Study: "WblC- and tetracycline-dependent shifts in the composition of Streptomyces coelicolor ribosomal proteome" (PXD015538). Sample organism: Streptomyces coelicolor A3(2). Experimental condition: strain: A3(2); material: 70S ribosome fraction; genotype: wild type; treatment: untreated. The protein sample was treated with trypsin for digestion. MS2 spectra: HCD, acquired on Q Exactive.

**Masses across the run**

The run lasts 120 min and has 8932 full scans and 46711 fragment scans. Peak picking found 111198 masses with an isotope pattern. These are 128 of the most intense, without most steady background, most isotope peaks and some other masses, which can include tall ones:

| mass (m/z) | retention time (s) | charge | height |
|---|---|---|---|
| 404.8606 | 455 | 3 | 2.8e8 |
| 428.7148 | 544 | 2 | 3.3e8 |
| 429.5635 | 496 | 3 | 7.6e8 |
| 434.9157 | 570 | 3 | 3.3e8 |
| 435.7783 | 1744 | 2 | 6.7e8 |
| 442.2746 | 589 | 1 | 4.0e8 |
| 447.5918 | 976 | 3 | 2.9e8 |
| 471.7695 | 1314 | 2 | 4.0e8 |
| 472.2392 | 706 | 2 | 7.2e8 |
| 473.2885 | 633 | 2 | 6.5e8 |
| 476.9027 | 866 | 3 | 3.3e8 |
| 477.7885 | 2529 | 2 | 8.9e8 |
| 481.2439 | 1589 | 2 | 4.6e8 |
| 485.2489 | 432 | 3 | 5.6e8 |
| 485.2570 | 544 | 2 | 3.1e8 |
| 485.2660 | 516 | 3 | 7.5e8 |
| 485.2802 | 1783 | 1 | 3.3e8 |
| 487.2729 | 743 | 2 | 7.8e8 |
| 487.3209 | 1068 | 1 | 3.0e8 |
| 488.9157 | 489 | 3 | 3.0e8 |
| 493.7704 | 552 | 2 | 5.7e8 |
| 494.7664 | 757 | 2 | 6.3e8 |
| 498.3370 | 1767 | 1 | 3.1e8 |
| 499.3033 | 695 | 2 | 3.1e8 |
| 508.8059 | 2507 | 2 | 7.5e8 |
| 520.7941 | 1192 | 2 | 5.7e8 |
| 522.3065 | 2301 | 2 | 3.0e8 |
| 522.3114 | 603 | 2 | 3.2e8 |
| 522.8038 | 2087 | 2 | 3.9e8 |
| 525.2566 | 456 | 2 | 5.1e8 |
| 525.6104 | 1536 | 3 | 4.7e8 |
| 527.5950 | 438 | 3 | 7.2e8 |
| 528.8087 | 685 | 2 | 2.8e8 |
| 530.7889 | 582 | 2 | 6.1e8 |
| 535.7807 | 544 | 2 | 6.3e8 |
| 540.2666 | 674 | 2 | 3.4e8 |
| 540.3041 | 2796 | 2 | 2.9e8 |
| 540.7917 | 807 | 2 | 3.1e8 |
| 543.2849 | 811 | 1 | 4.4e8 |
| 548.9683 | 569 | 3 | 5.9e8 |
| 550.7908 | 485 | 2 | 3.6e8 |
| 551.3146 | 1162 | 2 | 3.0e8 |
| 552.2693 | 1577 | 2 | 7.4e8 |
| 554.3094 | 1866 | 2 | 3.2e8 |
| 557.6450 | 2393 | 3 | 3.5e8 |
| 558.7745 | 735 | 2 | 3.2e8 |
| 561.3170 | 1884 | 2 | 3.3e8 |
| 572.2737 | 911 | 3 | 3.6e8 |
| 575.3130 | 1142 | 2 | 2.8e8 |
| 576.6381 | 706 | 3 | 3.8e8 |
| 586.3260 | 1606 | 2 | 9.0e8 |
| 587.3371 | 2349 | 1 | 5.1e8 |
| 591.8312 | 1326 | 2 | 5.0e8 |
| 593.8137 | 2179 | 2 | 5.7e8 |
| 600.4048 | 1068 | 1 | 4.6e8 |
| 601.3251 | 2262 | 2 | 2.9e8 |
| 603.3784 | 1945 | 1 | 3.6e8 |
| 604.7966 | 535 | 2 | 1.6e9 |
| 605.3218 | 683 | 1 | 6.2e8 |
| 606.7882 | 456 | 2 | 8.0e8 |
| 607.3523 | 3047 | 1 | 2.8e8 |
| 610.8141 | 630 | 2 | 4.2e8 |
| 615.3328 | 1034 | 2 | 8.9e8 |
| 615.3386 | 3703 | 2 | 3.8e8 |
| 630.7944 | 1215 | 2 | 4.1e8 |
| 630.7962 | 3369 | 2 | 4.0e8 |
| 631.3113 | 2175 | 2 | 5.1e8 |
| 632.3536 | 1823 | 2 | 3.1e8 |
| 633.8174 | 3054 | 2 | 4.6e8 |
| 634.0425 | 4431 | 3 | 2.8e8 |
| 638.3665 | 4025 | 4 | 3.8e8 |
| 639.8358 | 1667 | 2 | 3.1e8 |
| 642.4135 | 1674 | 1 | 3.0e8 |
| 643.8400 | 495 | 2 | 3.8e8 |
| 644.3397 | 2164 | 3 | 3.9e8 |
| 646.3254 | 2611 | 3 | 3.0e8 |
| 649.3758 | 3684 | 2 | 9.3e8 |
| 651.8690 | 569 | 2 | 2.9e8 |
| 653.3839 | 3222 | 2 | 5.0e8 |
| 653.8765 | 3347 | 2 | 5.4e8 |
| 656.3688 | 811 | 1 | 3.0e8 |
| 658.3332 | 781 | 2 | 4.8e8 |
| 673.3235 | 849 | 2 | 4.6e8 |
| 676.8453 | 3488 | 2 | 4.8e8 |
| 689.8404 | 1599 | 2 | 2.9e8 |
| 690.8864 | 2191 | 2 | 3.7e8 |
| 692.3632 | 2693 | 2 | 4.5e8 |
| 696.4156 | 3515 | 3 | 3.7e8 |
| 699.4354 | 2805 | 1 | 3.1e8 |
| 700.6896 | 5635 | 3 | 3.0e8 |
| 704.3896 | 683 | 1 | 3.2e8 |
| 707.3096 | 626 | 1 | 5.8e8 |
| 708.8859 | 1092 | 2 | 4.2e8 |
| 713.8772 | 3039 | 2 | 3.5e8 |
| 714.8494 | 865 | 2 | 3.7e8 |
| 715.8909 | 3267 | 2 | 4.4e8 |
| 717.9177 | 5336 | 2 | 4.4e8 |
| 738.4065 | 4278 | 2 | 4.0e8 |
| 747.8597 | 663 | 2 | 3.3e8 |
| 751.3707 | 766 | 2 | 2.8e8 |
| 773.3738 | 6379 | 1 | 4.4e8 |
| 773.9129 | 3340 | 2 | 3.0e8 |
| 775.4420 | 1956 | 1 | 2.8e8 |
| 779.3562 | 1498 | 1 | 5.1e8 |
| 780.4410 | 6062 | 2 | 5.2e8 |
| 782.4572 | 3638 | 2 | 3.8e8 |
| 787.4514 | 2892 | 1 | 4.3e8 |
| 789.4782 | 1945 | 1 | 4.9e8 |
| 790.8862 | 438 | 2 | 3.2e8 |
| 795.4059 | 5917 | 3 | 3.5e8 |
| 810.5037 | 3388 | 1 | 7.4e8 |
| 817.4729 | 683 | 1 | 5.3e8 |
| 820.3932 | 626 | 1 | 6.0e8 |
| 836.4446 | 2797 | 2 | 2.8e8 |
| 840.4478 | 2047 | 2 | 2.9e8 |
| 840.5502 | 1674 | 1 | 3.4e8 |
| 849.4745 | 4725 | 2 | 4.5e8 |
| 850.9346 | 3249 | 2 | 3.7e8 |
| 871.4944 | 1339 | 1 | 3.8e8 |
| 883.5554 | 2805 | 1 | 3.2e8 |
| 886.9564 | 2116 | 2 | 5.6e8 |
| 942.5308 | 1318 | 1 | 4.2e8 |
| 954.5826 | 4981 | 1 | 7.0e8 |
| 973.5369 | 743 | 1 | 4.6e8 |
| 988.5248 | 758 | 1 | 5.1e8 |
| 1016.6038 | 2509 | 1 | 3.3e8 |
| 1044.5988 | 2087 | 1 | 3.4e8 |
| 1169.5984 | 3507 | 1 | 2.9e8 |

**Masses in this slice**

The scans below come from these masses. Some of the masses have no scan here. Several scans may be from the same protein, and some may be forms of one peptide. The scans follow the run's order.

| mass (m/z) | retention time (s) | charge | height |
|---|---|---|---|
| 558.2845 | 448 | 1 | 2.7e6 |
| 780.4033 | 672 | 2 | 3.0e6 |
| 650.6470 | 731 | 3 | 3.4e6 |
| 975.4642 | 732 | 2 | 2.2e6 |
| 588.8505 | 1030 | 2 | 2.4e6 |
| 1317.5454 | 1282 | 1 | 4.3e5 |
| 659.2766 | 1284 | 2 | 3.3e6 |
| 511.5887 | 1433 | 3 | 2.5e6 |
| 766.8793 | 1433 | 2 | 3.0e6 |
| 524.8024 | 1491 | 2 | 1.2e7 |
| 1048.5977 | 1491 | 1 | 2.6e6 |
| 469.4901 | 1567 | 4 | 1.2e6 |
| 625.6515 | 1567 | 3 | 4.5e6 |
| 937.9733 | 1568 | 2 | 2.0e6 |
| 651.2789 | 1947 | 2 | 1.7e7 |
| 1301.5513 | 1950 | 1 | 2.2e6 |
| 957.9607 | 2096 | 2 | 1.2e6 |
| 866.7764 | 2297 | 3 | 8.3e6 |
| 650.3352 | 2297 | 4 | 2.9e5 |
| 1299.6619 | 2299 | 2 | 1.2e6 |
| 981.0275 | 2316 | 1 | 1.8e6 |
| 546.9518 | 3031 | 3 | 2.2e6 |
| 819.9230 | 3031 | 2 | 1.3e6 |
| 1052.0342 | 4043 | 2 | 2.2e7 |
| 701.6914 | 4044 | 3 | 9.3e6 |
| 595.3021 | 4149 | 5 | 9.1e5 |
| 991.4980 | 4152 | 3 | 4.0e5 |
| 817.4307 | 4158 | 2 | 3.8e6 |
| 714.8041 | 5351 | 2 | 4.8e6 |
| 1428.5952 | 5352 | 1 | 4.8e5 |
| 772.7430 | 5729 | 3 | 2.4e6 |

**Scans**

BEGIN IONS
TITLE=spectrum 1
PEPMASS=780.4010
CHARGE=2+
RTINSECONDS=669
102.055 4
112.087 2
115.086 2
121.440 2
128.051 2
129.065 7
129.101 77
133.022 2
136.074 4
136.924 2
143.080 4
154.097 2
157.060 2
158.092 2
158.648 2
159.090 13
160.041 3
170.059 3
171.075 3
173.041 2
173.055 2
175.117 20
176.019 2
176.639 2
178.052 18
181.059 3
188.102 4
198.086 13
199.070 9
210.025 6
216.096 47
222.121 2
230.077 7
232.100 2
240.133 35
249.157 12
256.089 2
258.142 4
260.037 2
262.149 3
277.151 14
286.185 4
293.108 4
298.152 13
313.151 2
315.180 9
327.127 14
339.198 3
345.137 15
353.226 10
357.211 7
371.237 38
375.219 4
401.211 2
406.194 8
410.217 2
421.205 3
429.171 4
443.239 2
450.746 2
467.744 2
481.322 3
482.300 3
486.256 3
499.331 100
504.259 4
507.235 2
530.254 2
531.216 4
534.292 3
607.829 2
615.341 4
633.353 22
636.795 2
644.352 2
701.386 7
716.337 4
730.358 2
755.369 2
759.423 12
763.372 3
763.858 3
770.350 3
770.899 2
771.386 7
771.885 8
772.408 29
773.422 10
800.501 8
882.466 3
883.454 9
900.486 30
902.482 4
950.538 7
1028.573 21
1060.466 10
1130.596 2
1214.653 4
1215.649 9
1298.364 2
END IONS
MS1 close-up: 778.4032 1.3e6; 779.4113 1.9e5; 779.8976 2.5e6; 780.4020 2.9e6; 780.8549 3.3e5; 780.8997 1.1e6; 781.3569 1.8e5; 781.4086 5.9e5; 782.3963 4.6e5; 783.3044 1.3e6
Fragment matches: y4 499.331, y6 +SD 701.386, y8 +QA 900.486, y8++ 450.746, y9 +K 1028.573, y10 +W 1214.653, y10++ 607.829, b2 +NT 216.096, b3 +E 345.137, b4 +W 531.216, b9 1060.466, y1-H2O 129.101, y2-NH3 286.185, y4-H2O 481.322, y4-NH3 482.300, y8-H2O 882.466, y8-NH3 883.454, b2-H2O 198.086, b2-NH3 199.070, b3-H2O 327.127, b6-NH3 770.350, a2 188.102, prec-H2O++ 770.899, prec-NH3++ 771.386, PVR internal 353.226, WKQ internal 443.239, imm E 102.055, imm R-NH3 112.087, imm W 159.090, prec-NH3++ isotope 771.885, y10 isotope 1215.649
Possible identities:
1) NTEWKQASDPVRK at M+1 (confidence 0.99)
Source protein: Oligopeptide-binding lipoprotein (SCO5477, O86572)

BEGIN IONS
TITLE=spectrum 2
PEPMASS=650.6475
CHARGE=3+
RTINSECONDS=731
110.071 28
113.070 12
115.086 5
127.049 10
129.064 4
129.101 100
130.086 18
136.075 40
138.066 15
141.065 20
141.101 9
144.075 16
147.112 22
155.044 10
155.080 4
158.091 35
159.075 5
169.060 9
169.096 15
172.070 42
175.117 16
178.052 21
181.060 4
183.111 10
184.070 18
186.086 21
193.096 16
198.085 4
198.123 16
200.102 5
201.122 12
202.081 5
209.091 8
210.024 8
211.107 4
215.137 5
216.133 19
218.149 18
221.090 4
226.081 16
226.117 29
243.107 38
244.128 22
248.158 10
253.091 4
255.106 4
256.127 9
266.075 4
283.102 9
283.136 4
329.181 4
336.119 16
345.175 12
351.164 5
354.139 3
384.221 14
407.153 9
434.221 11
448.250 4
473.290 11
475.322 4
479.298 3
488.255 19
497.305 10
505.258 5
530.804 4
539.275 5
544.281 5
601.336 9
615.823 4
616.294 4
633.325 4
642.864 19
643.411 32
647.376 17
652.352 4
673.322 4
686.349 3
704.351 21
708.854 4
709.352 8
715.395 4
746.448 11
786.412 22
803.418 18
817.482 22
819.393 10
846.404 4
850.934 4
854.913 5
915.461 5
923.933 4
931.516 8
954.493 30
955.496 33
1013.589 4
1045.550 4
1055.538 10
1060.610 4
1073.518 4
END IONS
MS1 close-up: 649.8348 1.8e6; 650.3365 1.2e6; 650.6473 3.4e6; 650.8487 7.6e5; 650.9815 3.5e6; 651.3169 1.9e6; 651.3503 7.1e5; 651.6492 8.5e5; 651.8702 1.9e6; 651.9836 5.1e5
Fragment matches: y1 +K 147.112, y2 +A 218.149, y4 +SE 434.221, y5 +A 505.258, y6 +Q 633.325, y7 +A 704.351, y8 +V 803.418, y9 +K 931.516, y10 +N 1045.550, y12++ +AN 615.823, y14++ +DA 708.854, b2 +NG 172.070, b3 +A 243.107, y1-H2O 129.101, y1-NH3 130.086, y2-NH3 201.122, y3-H2O 329.181, y5-H2O++ 244.128, y6-NH3 616.294, y7-H2O 686.349, b2-NH3 155.044, b3-NH3 226.081, b5-NH3 354.139, a2 144.075, GAA internal 200.102, GYD internal 336.119, AGYD internal 407.153, imm Y 136.075
Possible identities:
1) NGAAGYDAANNKVAQASEAK (confidence 0.99)
Source protein: Oligopeptide-binding lipoprotein (SCO5477, O86572)
Probably mixed in: EVGTEGQLGGQAR/2 at m/z 651.32, with y1 175.117, y5 488.255, y6 601.336, y8 786.412, y9 915.461

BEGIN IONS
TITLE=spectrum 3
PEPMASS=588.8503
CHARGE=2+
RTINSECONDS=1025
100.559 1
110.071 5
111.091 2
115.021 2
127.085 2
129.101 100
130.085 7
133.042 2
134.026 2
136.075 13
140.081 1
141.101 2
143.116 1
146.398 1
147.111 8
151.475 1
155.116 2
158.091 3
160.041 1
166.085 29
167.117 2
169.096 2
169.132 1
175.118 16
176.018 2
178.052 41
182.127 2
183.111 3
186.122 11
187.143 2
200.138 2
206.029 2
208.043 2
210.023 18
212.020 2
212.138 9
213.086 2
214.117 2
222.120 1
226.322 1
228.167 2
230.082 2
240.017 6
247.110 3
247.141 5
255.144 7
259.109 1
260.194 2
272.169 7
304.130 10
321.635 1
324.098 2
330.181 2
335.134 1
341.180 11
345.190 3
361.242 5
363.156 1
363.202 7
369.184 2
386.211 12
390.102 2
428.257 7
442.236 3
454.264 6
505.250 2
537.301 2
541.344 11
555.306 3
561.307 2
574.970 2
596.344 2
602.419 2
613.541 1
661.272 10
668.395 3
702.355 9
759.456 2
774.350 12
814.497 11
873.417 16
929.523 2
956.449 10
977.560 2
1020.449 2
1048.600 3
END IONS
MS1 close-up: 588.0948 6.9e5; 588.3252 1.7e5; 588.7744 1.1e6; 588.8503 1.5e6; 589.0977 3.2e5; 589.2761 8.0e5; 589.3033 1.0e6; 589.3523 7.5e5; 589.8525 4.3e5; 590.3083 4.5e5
Fragment matches: y1 +K 147.111, y2 +I 260.194, y3 +T 361.242, y5 +KI 602.419, y7 +PD 814.497, y8 +Y 977.560, y9 +A 1048.600, b2 +KA 200.138, b3 +Y 363.202, y1-H2O 129.101, y1-NH3 130.085, b2-H2O 182.127, b2-NH3 183.111, b3-H2O 345.190, imm Y 136.075
Possible identities:
1) KAYPDKITIK (confidence 0.90)
Source protein: Oligopeptide-binding lipoprotein (SCO5477, O86572)

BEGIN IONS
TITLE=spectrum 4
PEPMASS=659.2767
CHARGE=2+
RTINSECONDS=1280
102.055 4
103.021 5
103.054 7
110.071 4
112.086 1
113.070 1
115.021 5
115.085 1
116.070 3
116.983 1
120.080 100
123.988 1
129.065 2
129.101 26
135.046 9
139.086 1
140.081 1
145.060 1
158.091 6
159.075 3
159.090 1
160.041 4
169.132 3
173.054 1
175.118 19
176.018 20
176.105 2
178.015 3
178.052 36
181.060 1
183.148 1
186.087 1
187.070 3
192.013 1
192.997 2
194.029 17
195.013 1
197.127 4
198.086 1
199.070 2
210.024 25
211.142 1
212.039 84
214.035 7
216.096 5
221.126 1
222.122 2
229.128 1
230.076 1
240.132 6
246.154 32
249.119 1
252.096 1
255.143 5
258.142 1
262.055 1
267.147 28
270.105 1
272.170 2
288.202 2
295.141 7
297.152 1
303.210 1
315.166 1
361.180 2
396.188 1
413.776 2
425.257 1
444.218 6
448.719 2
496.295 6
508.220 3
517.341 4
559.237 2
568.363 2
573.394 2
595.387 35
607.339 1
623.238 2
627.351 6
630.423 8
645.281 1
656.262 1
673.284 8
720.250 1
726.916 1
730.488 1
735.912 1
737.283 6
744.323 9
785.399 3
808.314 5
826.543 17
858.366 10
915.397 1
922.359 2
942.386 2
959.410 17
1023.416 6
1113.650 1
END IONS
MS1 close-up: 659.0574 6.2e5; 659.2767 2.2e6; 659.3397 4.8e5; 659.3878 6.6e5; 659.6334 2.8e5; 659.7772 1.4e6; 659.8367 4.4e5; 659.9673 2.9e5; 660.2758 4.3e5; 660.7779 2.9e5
Fragment matches: y1 +R 175.118, y2 +A 246.154, y3 +D 361.180, y4 +M[Oxidation] 508.220, y5 +D 623.238, y6 +N 737.283, y7 +A 808.314, y8 +N 922.359, y9 +T 1023.416, b2 +FF 295.141, b3 +T 396.188, y1-NH3 158.091, y2-NH3 229.128, y4-CH4SO 444.218, y6-CH4SO 673.284, y6-NH3 720.250, y7-CH4SO 744.323, y8-CH4SO 858.366, y9-CH4SO 959.410, a2 267.147, imm R-NH3 112.086, imm F 120.080
Possible identities:
1) FFTNANDM[Oxidation]DAR (confidence 0.99)
Source protein: Oligopeptide-binding lipoprotein (SCO5477, O86572)

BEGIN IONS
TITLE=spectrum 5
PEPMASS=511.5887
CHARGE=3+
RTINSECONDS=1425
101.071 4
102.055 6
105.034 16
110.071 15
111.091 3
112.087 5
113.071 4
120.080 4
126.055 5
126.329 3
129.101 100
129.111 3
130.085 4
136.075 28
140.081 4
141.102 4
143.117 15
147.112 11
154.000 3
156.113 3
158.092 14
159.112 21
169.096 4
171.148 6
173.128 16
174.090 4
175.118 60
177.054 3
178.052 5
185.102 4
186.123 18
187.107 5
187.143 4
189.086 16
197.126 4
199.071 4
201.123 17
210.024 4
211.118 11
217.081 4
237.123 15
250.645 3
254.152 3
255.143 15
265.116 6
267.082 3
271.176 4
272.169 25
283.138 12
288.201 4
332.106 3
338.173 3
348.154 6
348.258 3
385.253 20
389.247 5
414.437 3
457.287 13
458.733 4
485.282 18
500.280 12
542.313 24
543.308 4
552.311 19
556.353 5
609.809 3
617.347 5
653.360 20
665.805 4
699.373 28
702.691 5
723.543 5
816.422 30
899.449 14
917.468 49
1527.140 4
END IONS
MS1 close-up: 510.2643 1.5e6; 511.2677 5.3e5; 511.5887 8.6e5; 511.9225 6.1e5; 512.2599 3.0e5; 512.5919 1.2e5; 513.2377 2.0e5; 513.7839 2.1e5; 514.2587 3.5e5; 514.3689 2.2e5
Fragment matches: y1 +R 175.118, y2 +L 288.201, y3 +T 389.247, y4 +Y 552.311, y5 +T 653.360, y6 +Y 816.422, y7 +T 917.468, b2 +VS 187.107, y1-NH3 158.092, y2-NH3 271.176, y3-H2O++ 186.123, y7-H2O 899.449, b2-H2O 169.096, a2 159.112, SED internal 332.106, imm E 102.055, imm R-NH3 112.087, imm Y 136.075
Possible identities:
1) VSEDGKTYTYTLR (confidence 0.99)
Source protein: Oligopeptide-binding lipoprotein (SCO5477, O86572)

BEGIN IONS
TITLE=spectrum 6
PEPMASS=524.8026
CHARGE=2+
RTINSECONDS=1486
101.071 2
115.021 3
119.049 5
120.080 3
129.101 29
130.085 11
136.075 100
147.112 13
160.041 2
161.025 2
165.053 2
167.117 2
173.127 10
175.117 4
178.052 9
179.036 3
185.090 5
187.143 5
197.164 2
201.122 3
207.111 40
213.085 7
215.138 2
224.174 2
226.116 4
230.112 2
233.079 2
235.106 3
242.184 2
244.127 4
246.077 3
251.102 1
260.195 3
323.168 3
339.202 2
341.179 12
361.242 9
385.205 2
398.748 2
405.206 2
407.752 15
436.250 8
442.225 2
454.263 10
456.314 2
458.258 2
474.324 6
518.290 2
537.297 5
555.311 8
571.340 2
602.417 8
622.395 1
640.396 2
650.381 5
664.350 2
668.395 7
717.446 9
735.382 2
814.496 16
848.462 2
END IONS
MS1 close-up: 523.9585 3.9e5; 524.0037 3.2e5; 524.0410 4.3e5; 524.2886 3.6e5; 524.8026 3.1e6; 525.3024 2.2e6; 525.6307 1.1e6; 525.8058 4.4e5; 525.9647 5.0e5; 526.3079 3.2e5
Relative to scan 3, the neutral mass is about 128.10 Da lighter. Recurring here: that scan's y1, y2, y3, y5 and y7. Shifted by that mass: that scan's b3 to 235.106 (b2 here).
Fragment matches: y1 +K 147.112, y2 +I 260.195, y3 +T 361.242, y4 +I 474.324, y5 +K 602.417, y6 +D 717.446, y7 +P 814.496, y7++ 407.752, b2 +AY 235.106, y1-H2O 129.101, y1-NH3 130.085, y2-H2O 242.184, y4-H2O 456.314, y7-H2O++ 398.748, a2 207.111, PD-CO internal 185.090, IT-CO internal 187.143, PD internal 213.085, IT internal 215.138, DK internal 244.127, PDK internal 341.179, PDKI internal 454.263, DKIT internal 458.258, PDKIT internal 555.311, PDKITI internal 668.395, imm Y 136.075
Possible identities:
1) AYPDKITIK (confidence 0.99)
Source protein: Oligopeptide-binding lipoprotein (SCO5477, O86572)

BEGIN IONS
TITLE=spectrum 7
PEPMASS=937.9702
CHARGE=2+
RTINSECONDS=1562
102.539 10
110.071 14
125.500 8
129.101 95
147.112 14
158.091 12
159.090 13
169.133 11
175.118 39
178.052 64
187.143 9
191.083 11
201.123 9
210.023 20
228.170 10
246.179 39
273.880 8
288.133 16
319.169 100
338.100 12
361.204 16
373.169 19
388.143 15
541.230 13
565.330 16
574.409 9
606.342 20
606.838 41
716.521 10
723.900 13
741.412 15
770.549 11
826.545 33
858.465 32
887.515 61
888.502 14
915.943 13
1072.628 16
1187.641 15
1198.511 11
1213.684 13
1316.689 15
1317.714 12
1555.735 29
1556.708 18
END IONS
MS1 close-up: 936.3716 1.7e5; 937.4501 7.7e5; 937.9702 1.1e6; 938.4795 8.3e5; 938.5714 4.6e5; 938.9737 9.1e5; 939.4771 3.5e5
Fragment matches: y1 +K 147.112, y2 +V 246.179, y3 +D 361.204, y8 887.515, y10 +GK 1072.628, y11 +D 1187.641, y12 +E 1316.689, b4 373.169, y1-H2O 129.101, y2-H2O 228.170, b5-H2O 541.230, imm W 159.090
Possible identities:
1) DGVTWEDGKPITSKDVK (confidence 0.99)
Source protein: Oligopeptide-binding lipoprotein (SCO5477, O86572)

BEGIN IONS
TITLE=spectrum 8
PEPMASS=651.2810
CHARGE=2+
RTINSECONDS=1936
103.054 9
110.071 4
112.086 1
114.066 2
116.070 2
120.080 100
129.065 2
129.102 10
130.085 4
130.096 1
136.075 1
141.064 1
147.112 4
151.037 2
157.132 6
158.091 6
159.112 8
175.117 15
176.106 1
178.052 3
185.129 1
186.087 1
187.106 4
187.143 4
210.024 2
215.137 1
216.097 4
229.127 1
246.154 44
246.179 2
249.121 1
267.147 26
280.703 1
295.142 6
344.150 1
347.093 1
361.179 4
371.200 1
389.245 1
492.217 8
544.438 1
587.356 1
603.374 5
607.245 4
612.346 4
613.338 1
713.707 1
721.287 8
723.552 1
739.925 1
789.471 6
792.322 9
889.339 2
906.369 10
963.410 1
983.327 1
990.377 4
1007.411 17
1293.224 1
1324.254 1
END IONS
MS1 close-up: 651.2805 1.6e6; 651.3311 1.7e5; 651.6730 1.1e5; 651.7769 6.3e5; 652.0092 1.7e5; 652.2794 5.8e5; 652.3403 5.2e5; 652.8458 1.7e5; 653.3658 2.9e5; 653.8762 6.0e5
Relative to scan 4, the neutral mass is about 15.99 Da lighter. Recurring here: that scan's b2, y1, y2 and y3. Moved by the same mass: scan 4's y4 to 492.217, y5 to 607.245, y6 to 721.287, y7 to 792.322, y8 to 906.369.
Fragment matches: y1 +R 175.117, y2 +A 246.154, y3 +D 361.179, y4 +M 492.217, y5 +D 607.245, y6 +N 721.287, y7 +A 792.322, y8 +N 906.369, y9 +T 1007.411, b2 +FF 295.142, y1-NH3 158.091, y2-NH3 229.127, y3-NH3 344.150, y8-NH3 889.339, y9-NH3 990.377, a2 267.147, NA internal 186.087, TN internal 216.097, FT internal 249.121, imm R-NH3 112.086, imm F 120.080
Possible identities:
1) FFTNANDMDAR (confidence 0.99)
Source protein: Oligopeptide-binding lipoprotein (SCO5477, O86572)

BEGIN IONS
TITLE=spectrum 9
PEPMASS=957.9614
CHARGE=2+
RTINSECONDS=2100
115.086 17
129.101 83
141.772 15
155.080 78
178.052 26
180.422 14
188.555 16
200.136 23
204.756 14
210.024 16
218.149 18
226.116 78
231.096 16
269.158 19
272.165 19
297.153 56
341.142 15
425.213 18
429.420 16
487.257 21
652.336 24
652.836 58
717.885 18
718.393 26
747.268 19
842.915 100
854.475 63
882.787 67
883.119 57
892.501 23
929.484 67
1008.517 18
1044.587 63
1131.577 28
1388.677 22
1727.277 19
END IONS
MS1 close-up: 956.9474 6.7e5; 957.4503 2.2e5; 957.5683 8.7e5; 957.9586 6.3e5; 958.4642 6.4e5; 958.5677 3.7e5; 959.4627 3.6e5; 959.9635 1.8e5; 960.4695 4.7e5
Fragment matches: y2 +AK 218.149, y9 929.484, y11 +TT 1131.577, y14 +GAE 1388.677, y18++ 842.915, b2 +TE 231.096, y1-H2O 129.101, y2-H2O 200.136, PGA internal 226.116, PGAA internal 297.153, PGAAGA internal 425.213
Possible identities:
1) TEPGAAGAETTPDLATDVAK (confidence 0.90)
Source protein: Oligopeptide-binding lipoprotein (SCO5477, O86572)

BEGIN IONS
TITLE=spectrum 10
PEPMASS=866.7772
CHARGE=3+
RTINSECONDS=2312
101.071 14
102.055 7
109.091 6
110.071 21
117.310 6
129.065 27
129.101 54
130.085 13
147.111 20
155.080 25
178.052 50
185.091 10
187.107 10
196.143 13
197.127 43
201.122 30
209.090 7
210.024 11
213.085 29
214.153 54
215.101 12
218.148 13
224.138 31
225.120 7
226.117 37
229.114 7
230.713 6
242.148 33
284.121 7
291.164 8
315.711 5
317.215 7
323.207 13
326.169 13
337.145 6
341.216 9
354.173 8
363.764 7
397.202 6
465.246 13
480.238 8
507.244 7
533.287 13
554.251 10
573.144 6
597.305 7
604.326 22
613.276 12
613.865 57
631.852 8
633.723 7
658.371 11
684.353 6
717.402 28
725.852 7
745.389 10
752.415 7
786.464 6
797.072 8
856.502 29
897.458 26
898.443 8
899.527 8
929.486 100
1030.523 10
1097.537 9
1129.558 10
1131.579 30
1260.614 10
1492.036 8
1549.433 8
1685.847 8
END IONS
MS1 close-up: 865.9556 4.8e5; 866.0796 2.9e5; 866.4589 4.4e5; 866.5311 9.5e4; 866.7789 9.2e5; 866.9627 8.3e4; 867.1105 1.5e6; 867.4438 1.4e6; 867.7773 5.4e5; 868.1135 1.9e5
Relative to scan 9, the neutral mass is about 683.40 Da heavier. The peaks in common include scan 9's y2, y9 and y11.
Fragment matches: y1 +K 147.111, y2 +A 218.148, y3 +V 317.215, y5 +TD 533.287, y6 +A 604.326, y7 +L 717.402, y9 +PD 929.486, y9++ 465.246, y10 +T 1030.523, y11 +T 1131.579, y12 +E 1260.614, y23++ 1129.558, b2 +QL 242.148, b3 +V 341.216, y1-H2O 129.101, y1-NH3 130.085, y2-NH3 201.122, y19-H2O++ 898.443, b2-H2O 224.138, b2-NH3 225.120, b3-H2O 323.207, b8-NH3 897.458, b12-NH3++ 597.305, b15-NH3++ 725.852, a1 101.071, a2 214.153, GA internal 129.065, PG internal 155.080, PD-CO internal 185.091, DV-CO internal 187.107, PD internal 213.085, DV internal 215.101, PGA internal 226.117, DL internal 229.114, EPG internal 284.121, PDL internal 326.169, PGAAG internal 354.173, PDLA internal 397.202, PDLATD internal 613.276, imm E 102.055
Possible identities:
1) QLVTNKTEPGAAGAETTPDLATDVAK (confidence 0.90)
Source protein: Oligopeptide-binding lipoprotein (SCO5477, O86572)

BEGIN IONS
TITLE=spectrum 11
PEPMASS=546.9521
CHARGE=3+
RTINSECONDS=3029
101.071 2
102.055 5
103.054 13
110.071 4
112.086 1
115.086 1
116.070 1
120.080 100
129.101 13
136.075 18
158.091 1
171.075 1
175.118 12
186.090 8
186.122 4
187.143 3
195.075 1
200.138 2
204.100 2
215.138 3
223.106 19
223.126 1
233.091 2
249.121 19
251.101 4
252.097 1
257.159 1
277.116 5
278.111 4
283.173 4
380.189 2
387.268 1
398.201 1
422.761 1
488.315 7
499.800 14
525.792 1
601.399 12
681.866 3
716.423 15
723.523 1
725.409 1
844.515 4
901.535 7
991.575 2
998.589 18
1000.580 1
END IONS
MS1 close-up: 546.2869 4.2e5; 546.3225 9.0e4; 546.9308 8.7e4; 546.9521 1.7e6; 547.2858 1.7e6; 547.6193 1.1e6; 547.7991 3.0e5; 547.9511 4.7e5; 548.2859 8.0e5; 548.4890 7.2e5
Fragment matches: y1 +R 175.118, y3 +LV 387.268, y4 +T 488.315, y5 +L 601.399, y6 +D 716.423, y7 +K 844.515, y7++ 422.761, y8 +G 901.535, y9 +P 998.589, y9++ 499.800, y12++ +SYN 681.866, b2 +FE 277.116, y1-NH3 158.091, y2-NH3 257.159, a2 249.121, GK internal 186.122, LT-CO internal 187.143, LT internal 215.138, SY-CO internal 223.106, SY-H2O internal 233.091, SY internal 251.101, YN internal 278.111, PGK internal 283.173, PGKD internal 398.201, imm E 102.055, imm R-NH3 112.086, imm F 120.080, imm Y 136.075
Possible identities:
1) FESYNPGKDLTLVR (confidence 0.99)
Source protein: Oligopeptide-binding lipoprotein (SCO5477, O86572)

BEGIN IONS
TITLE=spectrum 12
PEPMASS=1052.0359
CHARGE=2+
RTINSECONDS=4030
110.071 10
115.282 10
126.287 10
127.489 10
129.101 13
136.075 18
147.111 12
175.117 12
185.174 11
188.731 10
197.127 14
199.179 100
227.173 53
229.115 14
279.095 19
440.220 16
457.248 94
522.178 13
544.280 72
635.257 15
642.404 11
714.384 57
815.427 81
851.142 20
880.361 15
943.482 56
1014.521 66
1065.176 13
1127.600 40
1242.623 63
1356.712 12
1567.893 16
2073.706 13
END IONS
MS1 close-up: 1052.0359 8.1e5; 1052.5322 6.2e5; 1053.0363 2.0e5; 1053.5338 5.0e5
Fragment matches: y1 +R 175.117, y4 +PQG 457.248, y5 +S 544.280, y7 +GL 714.384, y8 +T 815.427, y9 +Q 943.482, y10 +A 1014.521, y11 +L 1127.600, y12 +D 1242.623, b2 +LI 227.173, y4-NH3 440.220, a2 199.179, DI internal 229.115, DY internal 279.095, imm Y 136.075
Possible identities:
1) LIAGDYDIDLAQTGLSPQGR (confidence 0.99)
Source protein: Oligopeptide-binding lipoprotein (SCO5477, O86572)

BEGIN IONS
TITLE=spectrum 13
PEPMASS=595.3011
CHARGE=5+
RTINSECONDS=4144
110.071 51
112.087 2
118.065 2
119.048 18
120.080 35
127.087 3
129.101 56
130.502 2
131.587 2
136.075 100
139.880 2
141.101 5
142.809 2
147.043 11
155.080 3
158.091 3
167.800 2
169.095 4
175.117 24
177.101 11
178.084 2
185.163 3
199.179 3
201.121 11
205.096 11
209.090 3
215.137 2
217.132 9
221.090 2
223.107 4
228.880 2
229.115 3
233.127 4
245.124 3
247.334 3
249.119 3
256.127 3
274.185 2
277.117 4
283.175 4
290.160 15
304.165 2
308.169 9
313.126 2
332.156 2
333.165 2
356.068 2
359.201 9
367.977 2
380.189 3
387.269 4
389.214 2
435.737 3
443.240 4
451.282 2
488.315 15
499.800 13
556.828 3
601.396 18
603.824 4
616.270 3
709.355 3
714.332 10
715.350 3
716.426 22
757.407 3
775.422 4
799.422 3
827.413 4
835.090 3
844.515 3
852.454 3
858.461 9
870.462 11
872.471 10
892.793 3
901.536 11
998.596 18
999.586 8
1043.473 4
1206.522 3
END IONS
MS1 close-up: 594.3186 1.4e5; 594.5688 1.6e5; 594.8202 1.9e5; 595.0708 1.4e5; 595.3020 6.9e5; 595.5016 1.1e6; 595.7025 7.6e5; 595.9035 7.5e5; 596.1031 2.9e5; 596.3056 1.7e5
Compared with scan 11, this peptide measures about 1333.63 Da heavier. Shared peaks include that scan's y3, y4, y5, y6, y7, y8, y9 and y9++.
Fragment matches: y1 +R 175.117, y2 +V 274.185, y3 +L 387.269, y4 +T 488.315, y5 +L 601.396, y6 +D 716.426, y7 +K 844.515, y8 +G 901.536, y9 +P 998.596, y9++ 499.800, y10++ +N 556.828, b2 +YG 221.090, b6 715.350, b10 1043.473, y1-NH3 158.091, GP-CO internal 127.087, GP internal 155.080, DL-CO internal 201.121, LT internal 215.137, PF-CO internal 217.132, DL internal 229.115, PF internal 245.124, FE-CO internal 249.119, FE internal 277.117, PGK internal 283.175, GLH internal 308.169, PFS internal 332.156, PYK internal 389.214, imm H 110.071, imm R-NH3 112.087, imm F 120.080, imm Y 136.075
Possible identities:
1) YGLHPFSSGPYKFESYNPGKDLTLVR (confidence 0.90)
Source protein: Oligopeptide-binding lipoprotein (SCO5477, O86572)

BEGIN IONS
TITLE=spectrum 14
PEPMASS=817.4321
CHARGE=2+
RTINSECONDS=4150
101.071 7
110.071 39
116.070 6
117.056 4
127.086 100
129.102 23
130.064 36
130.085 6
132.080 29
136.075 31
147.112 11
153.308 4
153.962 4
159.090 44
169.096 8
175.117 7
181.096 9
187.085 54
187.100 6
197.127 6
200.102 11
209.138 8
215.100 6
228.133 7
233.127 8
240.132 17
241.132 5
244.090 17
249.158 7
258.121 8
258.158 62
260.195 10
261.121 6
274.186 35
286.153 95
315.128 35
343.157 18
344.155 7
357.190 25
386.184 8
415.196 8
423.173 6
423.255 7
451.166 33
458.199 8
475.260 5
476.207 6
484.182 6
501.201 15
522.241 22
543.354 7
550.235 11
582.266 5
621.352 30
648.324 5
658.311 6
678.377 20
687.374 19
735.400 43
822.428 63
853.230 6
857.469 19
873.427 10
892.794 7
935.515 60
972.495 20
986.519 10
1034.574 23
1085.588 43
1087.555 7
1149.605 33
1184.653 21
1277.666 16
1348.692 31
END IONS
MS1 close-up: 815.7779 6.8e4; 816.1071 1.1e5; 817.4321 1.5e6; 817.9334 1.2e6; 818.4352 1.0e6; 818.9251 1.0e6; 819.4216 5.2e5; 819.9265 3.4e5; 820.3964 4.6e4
Fragment matches: y1 +K 147.112, y2 +L 260.195, y3 +Y 423.255, y5 +PT 621.352, y6 +G 678.377, y7 +G 735.400, y8 +S 822.428, y9 +L 935.515, y10 +V 1034.574, y11 +D 1149.605, y12 +Q 1277.666, y13 +A 1348.692, b2 +VW 286.153, b3 +A 357.190, y1-H2O 129.102, y1-NH3 130.085, b5-H2O 582.266, a2 258.158, AQ internal 200.102, DV internal 215.100, QD internal 244.090, WA internal 258.121, AQD internal 315.128, QDV internal 343.157, imm Q 101.071, imm Y 136.075, imm W 159.090
Possible identities:
1) VWAQDVLSGGPTYLK (confidence 0.99)
Source protein: Oligopeptide-binding lipoprotein (SCO5477, O86572)

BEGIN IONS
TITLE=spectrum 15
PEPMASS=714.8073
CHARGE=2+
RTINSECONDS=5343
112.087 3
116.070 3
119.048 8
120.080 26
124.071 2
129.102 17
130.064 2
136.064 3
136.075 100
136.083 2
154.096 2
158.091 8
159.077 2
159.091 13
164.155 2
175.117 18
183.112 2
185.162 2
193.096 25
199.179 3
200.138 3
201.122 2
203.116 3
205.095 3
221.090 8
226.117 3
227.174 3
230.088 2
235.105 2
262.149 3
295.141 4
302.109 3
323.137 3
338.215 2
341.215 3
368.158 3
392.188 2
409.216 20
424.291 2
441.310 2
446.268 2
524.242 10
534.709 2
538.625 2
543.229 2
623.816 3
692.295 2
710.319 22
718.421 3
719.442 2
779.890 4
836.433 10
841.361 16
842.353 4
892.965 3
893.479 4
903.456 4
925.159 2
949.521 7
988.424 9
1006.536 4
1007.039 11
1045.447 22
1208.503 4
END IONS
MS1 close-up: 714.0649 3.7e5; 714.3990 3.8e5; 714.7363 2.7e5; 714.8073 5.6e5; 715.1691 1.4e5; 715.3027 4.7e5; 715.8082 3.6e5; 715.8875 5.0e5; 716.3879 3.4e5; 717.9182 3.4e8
Fragment matches: y1 +R 175.117, y2 +S 262.149, y3 +F 409.216, y4 +D 524.242, y5 +W 710.319, y6 +M 841.361, y7 +F 988.424, y8 +G 1045.447, y9 +Y 1208.503, b2 +GY 221.090, y1-NH3 158.091, y3-NH3 392.188, a2 193.096, GF internal 205.095, FS internal 235.105, WD internal 302.109, YGF internal 368.158, imm R-NH3 112.087, imm F 120.080, imm Y 136.075, imm W 159.091
Possible identities:
1) GYYGFMWDFSR (confidence 0.90)
Source protein: Oligopeptide-binding lipoprotein (SCO5477, O86572)

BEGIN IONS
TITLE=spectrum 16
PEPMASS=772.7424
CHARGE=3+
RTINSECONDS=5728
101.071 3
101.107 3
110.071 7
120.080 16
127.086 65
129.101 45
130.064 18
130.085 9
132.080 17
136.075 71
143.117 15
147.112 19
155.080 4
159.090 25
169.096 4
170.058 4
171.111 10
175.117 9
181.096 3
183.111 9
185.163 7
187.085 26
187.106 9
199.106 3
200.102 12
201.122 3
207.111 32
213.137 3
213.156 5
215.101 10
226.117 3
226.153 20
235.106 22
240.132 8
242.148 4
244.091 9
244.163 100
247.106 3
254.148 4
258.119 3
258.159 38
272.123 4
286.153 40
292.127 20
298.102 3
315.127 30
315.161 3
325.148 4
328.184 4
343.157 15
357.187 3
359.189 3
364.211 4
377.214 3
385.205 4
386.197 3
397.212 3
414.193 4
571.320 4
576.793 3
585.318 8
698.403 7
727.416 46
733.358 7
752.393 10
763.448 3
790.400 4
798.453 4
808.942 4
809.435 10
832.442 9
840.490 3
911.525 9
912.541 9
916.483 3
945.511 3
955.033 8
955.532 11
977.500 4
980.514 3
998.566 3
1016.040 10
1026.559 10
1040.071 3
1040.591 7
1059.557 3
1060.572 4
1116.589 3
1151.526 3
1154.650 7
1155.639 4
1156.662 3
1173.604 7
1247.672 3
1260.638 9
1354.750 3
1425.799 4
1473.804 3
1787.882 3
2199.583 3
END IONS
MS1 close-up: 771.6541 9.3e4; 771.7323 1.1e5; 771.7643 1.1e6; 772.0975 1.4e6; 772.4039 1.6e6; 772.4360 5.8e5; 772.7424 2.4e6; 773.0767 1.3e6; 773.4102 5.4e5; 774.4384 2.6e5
Fragment matches: y1 +K 147.112, y2 +P 244.163, y3 +D 359.189, y14++ 752.393, y15++ +L 808.942, b2 +VW 286.153, b3 +A 357.187, y1-H2O 129.101, y1-NH3 130.085, y2-H2O 226.153, a2 258.159, AQD internal 315.127, LSGG internal 315.161, DVL internal 328.184, QDV internal 343.157, AQDV internal 414.193, imm Q 101.071, imm K 101.107, imm Y 136.075, imm W 159.090
Possible identities:
1) VWAQDVLSGGPTYLKEVLDPK at M+1 (confidence 0.45)
2) VWAQ[Deamidated]DVLSGGPTYLKEVLDPK (confidence 0.15)
Source protein: Oligopeptide-binding lipoprotein (SCO5477, O86572), if the peptide is right

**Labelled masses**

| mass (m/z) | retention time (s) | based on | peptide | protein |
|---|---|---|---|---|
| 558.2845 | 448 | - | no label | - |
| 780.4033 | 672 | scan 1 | NTEWKQASDPVRK at M+1 | Oligopeptide-binding lipoprotein (O86572) |
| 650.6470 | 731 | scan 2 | NGAAGYDAANNKVAQASEAK | Oligopeptide-binding lipoprotein (O86572) |
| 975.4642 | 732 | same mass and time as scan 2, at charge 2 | NGAAGYDAANNKVAQASEAK | Oligopeptide-binding lipoprotein (O86572) |
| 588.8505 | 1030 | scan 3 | KAYPDKITIK | Oligopeptide-binding lipoprotein (O86572) |
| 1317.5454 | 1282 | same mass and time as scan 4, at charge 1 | FFTNANDM[Oxidation]DAR | Oligopeptide-binding lipoprotein (O86572) |
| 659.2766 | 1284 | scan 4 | FFTNANDM[Oxidation]DAR | Oligopeptide-binding lipoprotein (O86572) |
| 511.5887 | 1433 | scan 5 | VSEDGKTYTYTLR | Oligopeptide-binding lipoprotein (O86572) |
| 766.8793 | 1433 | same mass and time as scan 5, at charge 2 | VSEDGKTYTYTLR | Oligopeptide-binding lipoprotein (O86572) |
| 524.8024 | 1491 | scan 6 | AYPDKITIK | Oligopeptide-binding lipoprotein (O86572) |
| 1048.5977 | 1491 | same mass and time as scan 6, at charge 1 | AYPDKITIK | Oligopeptide-binding lipoprotein (O86572) |
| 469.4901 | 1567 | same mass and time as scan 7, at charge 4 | DGVTWEDGKPITSKDVK | Oligopeptide-binding lipoprotein (O86572) |
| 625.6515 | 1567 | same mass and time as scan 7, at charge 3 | DGVTWEDGKPITSKDVK | Oligopeptide-binding lipoprotein (O86572) |
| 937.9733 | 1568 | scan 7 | DGVTWEDGKPITSKDVK | Oligopeptide-binding lipoprotein (O86572) |
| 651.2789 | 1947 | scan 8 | FFTNANDMDAR | Oligopeptide-binding lipoprotein (O86572) |
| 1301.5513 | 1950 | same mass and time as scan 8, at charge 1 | FFTNANDMDAR | Oligopeptide-binding lipoprotein (O86572) |
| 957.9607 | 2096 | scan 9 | TEPGAAGAETTPDLATDVAK | Oligopeptide-binding lipoprotein (O86572) |
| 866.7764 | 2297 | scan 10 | QLVTNKTEPGAAGAETTPDLATDVAK | Oligopeptide-binding lipoprotein (O86572) |
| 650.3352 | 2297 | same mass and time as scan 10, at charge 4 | QLVTNKTEPGAAGAETTPDLATDVAK | Oligopeptide-binding lipoprotein (O86572) |
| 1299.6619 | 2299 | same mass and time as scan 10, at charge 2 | QLVTNKTEPGAAGAETTPDLATDVAK | Oligopeptide-binding lipoprotein (O86572) |
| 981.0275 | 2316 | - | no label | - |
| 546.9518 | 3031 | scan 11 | FESYNPGKDLTLVR | Oligopeptide-binding lipoprotein (O86572) |
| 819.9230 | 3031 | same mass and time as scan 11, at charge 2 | FESYNPGKDLTLVR | Oligopeptide-binding lipoprotein (O86572) |
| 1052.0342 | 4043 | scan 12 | LIAGDYDIDLAQTGLSPQGR | Oligopeptide-binding lipoprotein (O86572) |
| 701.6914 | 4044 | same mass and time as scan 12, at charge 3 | LIAGDYDIDLAQTGLSPQGR | Oligopeptide-binding lipoprotein (O86572) |
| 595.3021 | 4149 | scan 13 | YGLHPFSSGPYKFESYNPGKDLTLVR | Oligopeptide-binding lipoprotein (O86572) |
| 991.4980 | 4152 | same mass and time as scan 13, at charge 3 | YGLHPFSSGPYKFESYNPGKDLTLVR | Oligopeptide-binding lipoprotein (O86572) |
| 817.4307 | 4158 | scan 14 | VWAQDVLSGGPTYLK | Oligopeptide-binding lipoprotein (O86572) |
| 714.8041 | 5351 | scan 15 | GYYGFMWDFSR | Oligopeptide-binding lipoprotein (O86572) |
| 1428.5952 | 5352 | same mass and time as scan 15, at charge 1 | GYYGFMWDFSR | Oligopeptide-binding lipoprotein (O86572) |
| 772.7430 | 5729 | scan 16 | VWAQDVLSGGPTYLKEVLDPK at M+1 (only a guess) | Oligopeptide-binding lipoprotein (O86572), if the peptide is right |

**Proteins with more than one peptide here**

- Scans 1, 2, 3, 4, 5, 6, 7, 8, 9, 10, 11, 12, 13, 14 and 15: 14 peptides of Oligopeptide-binding lipoprotein (SCO5477, O86572). These scans cover residues 43-62, 83-93, 98-153, 159-173 and 240-318 of its 600 residues. Scan 16 may belong here too.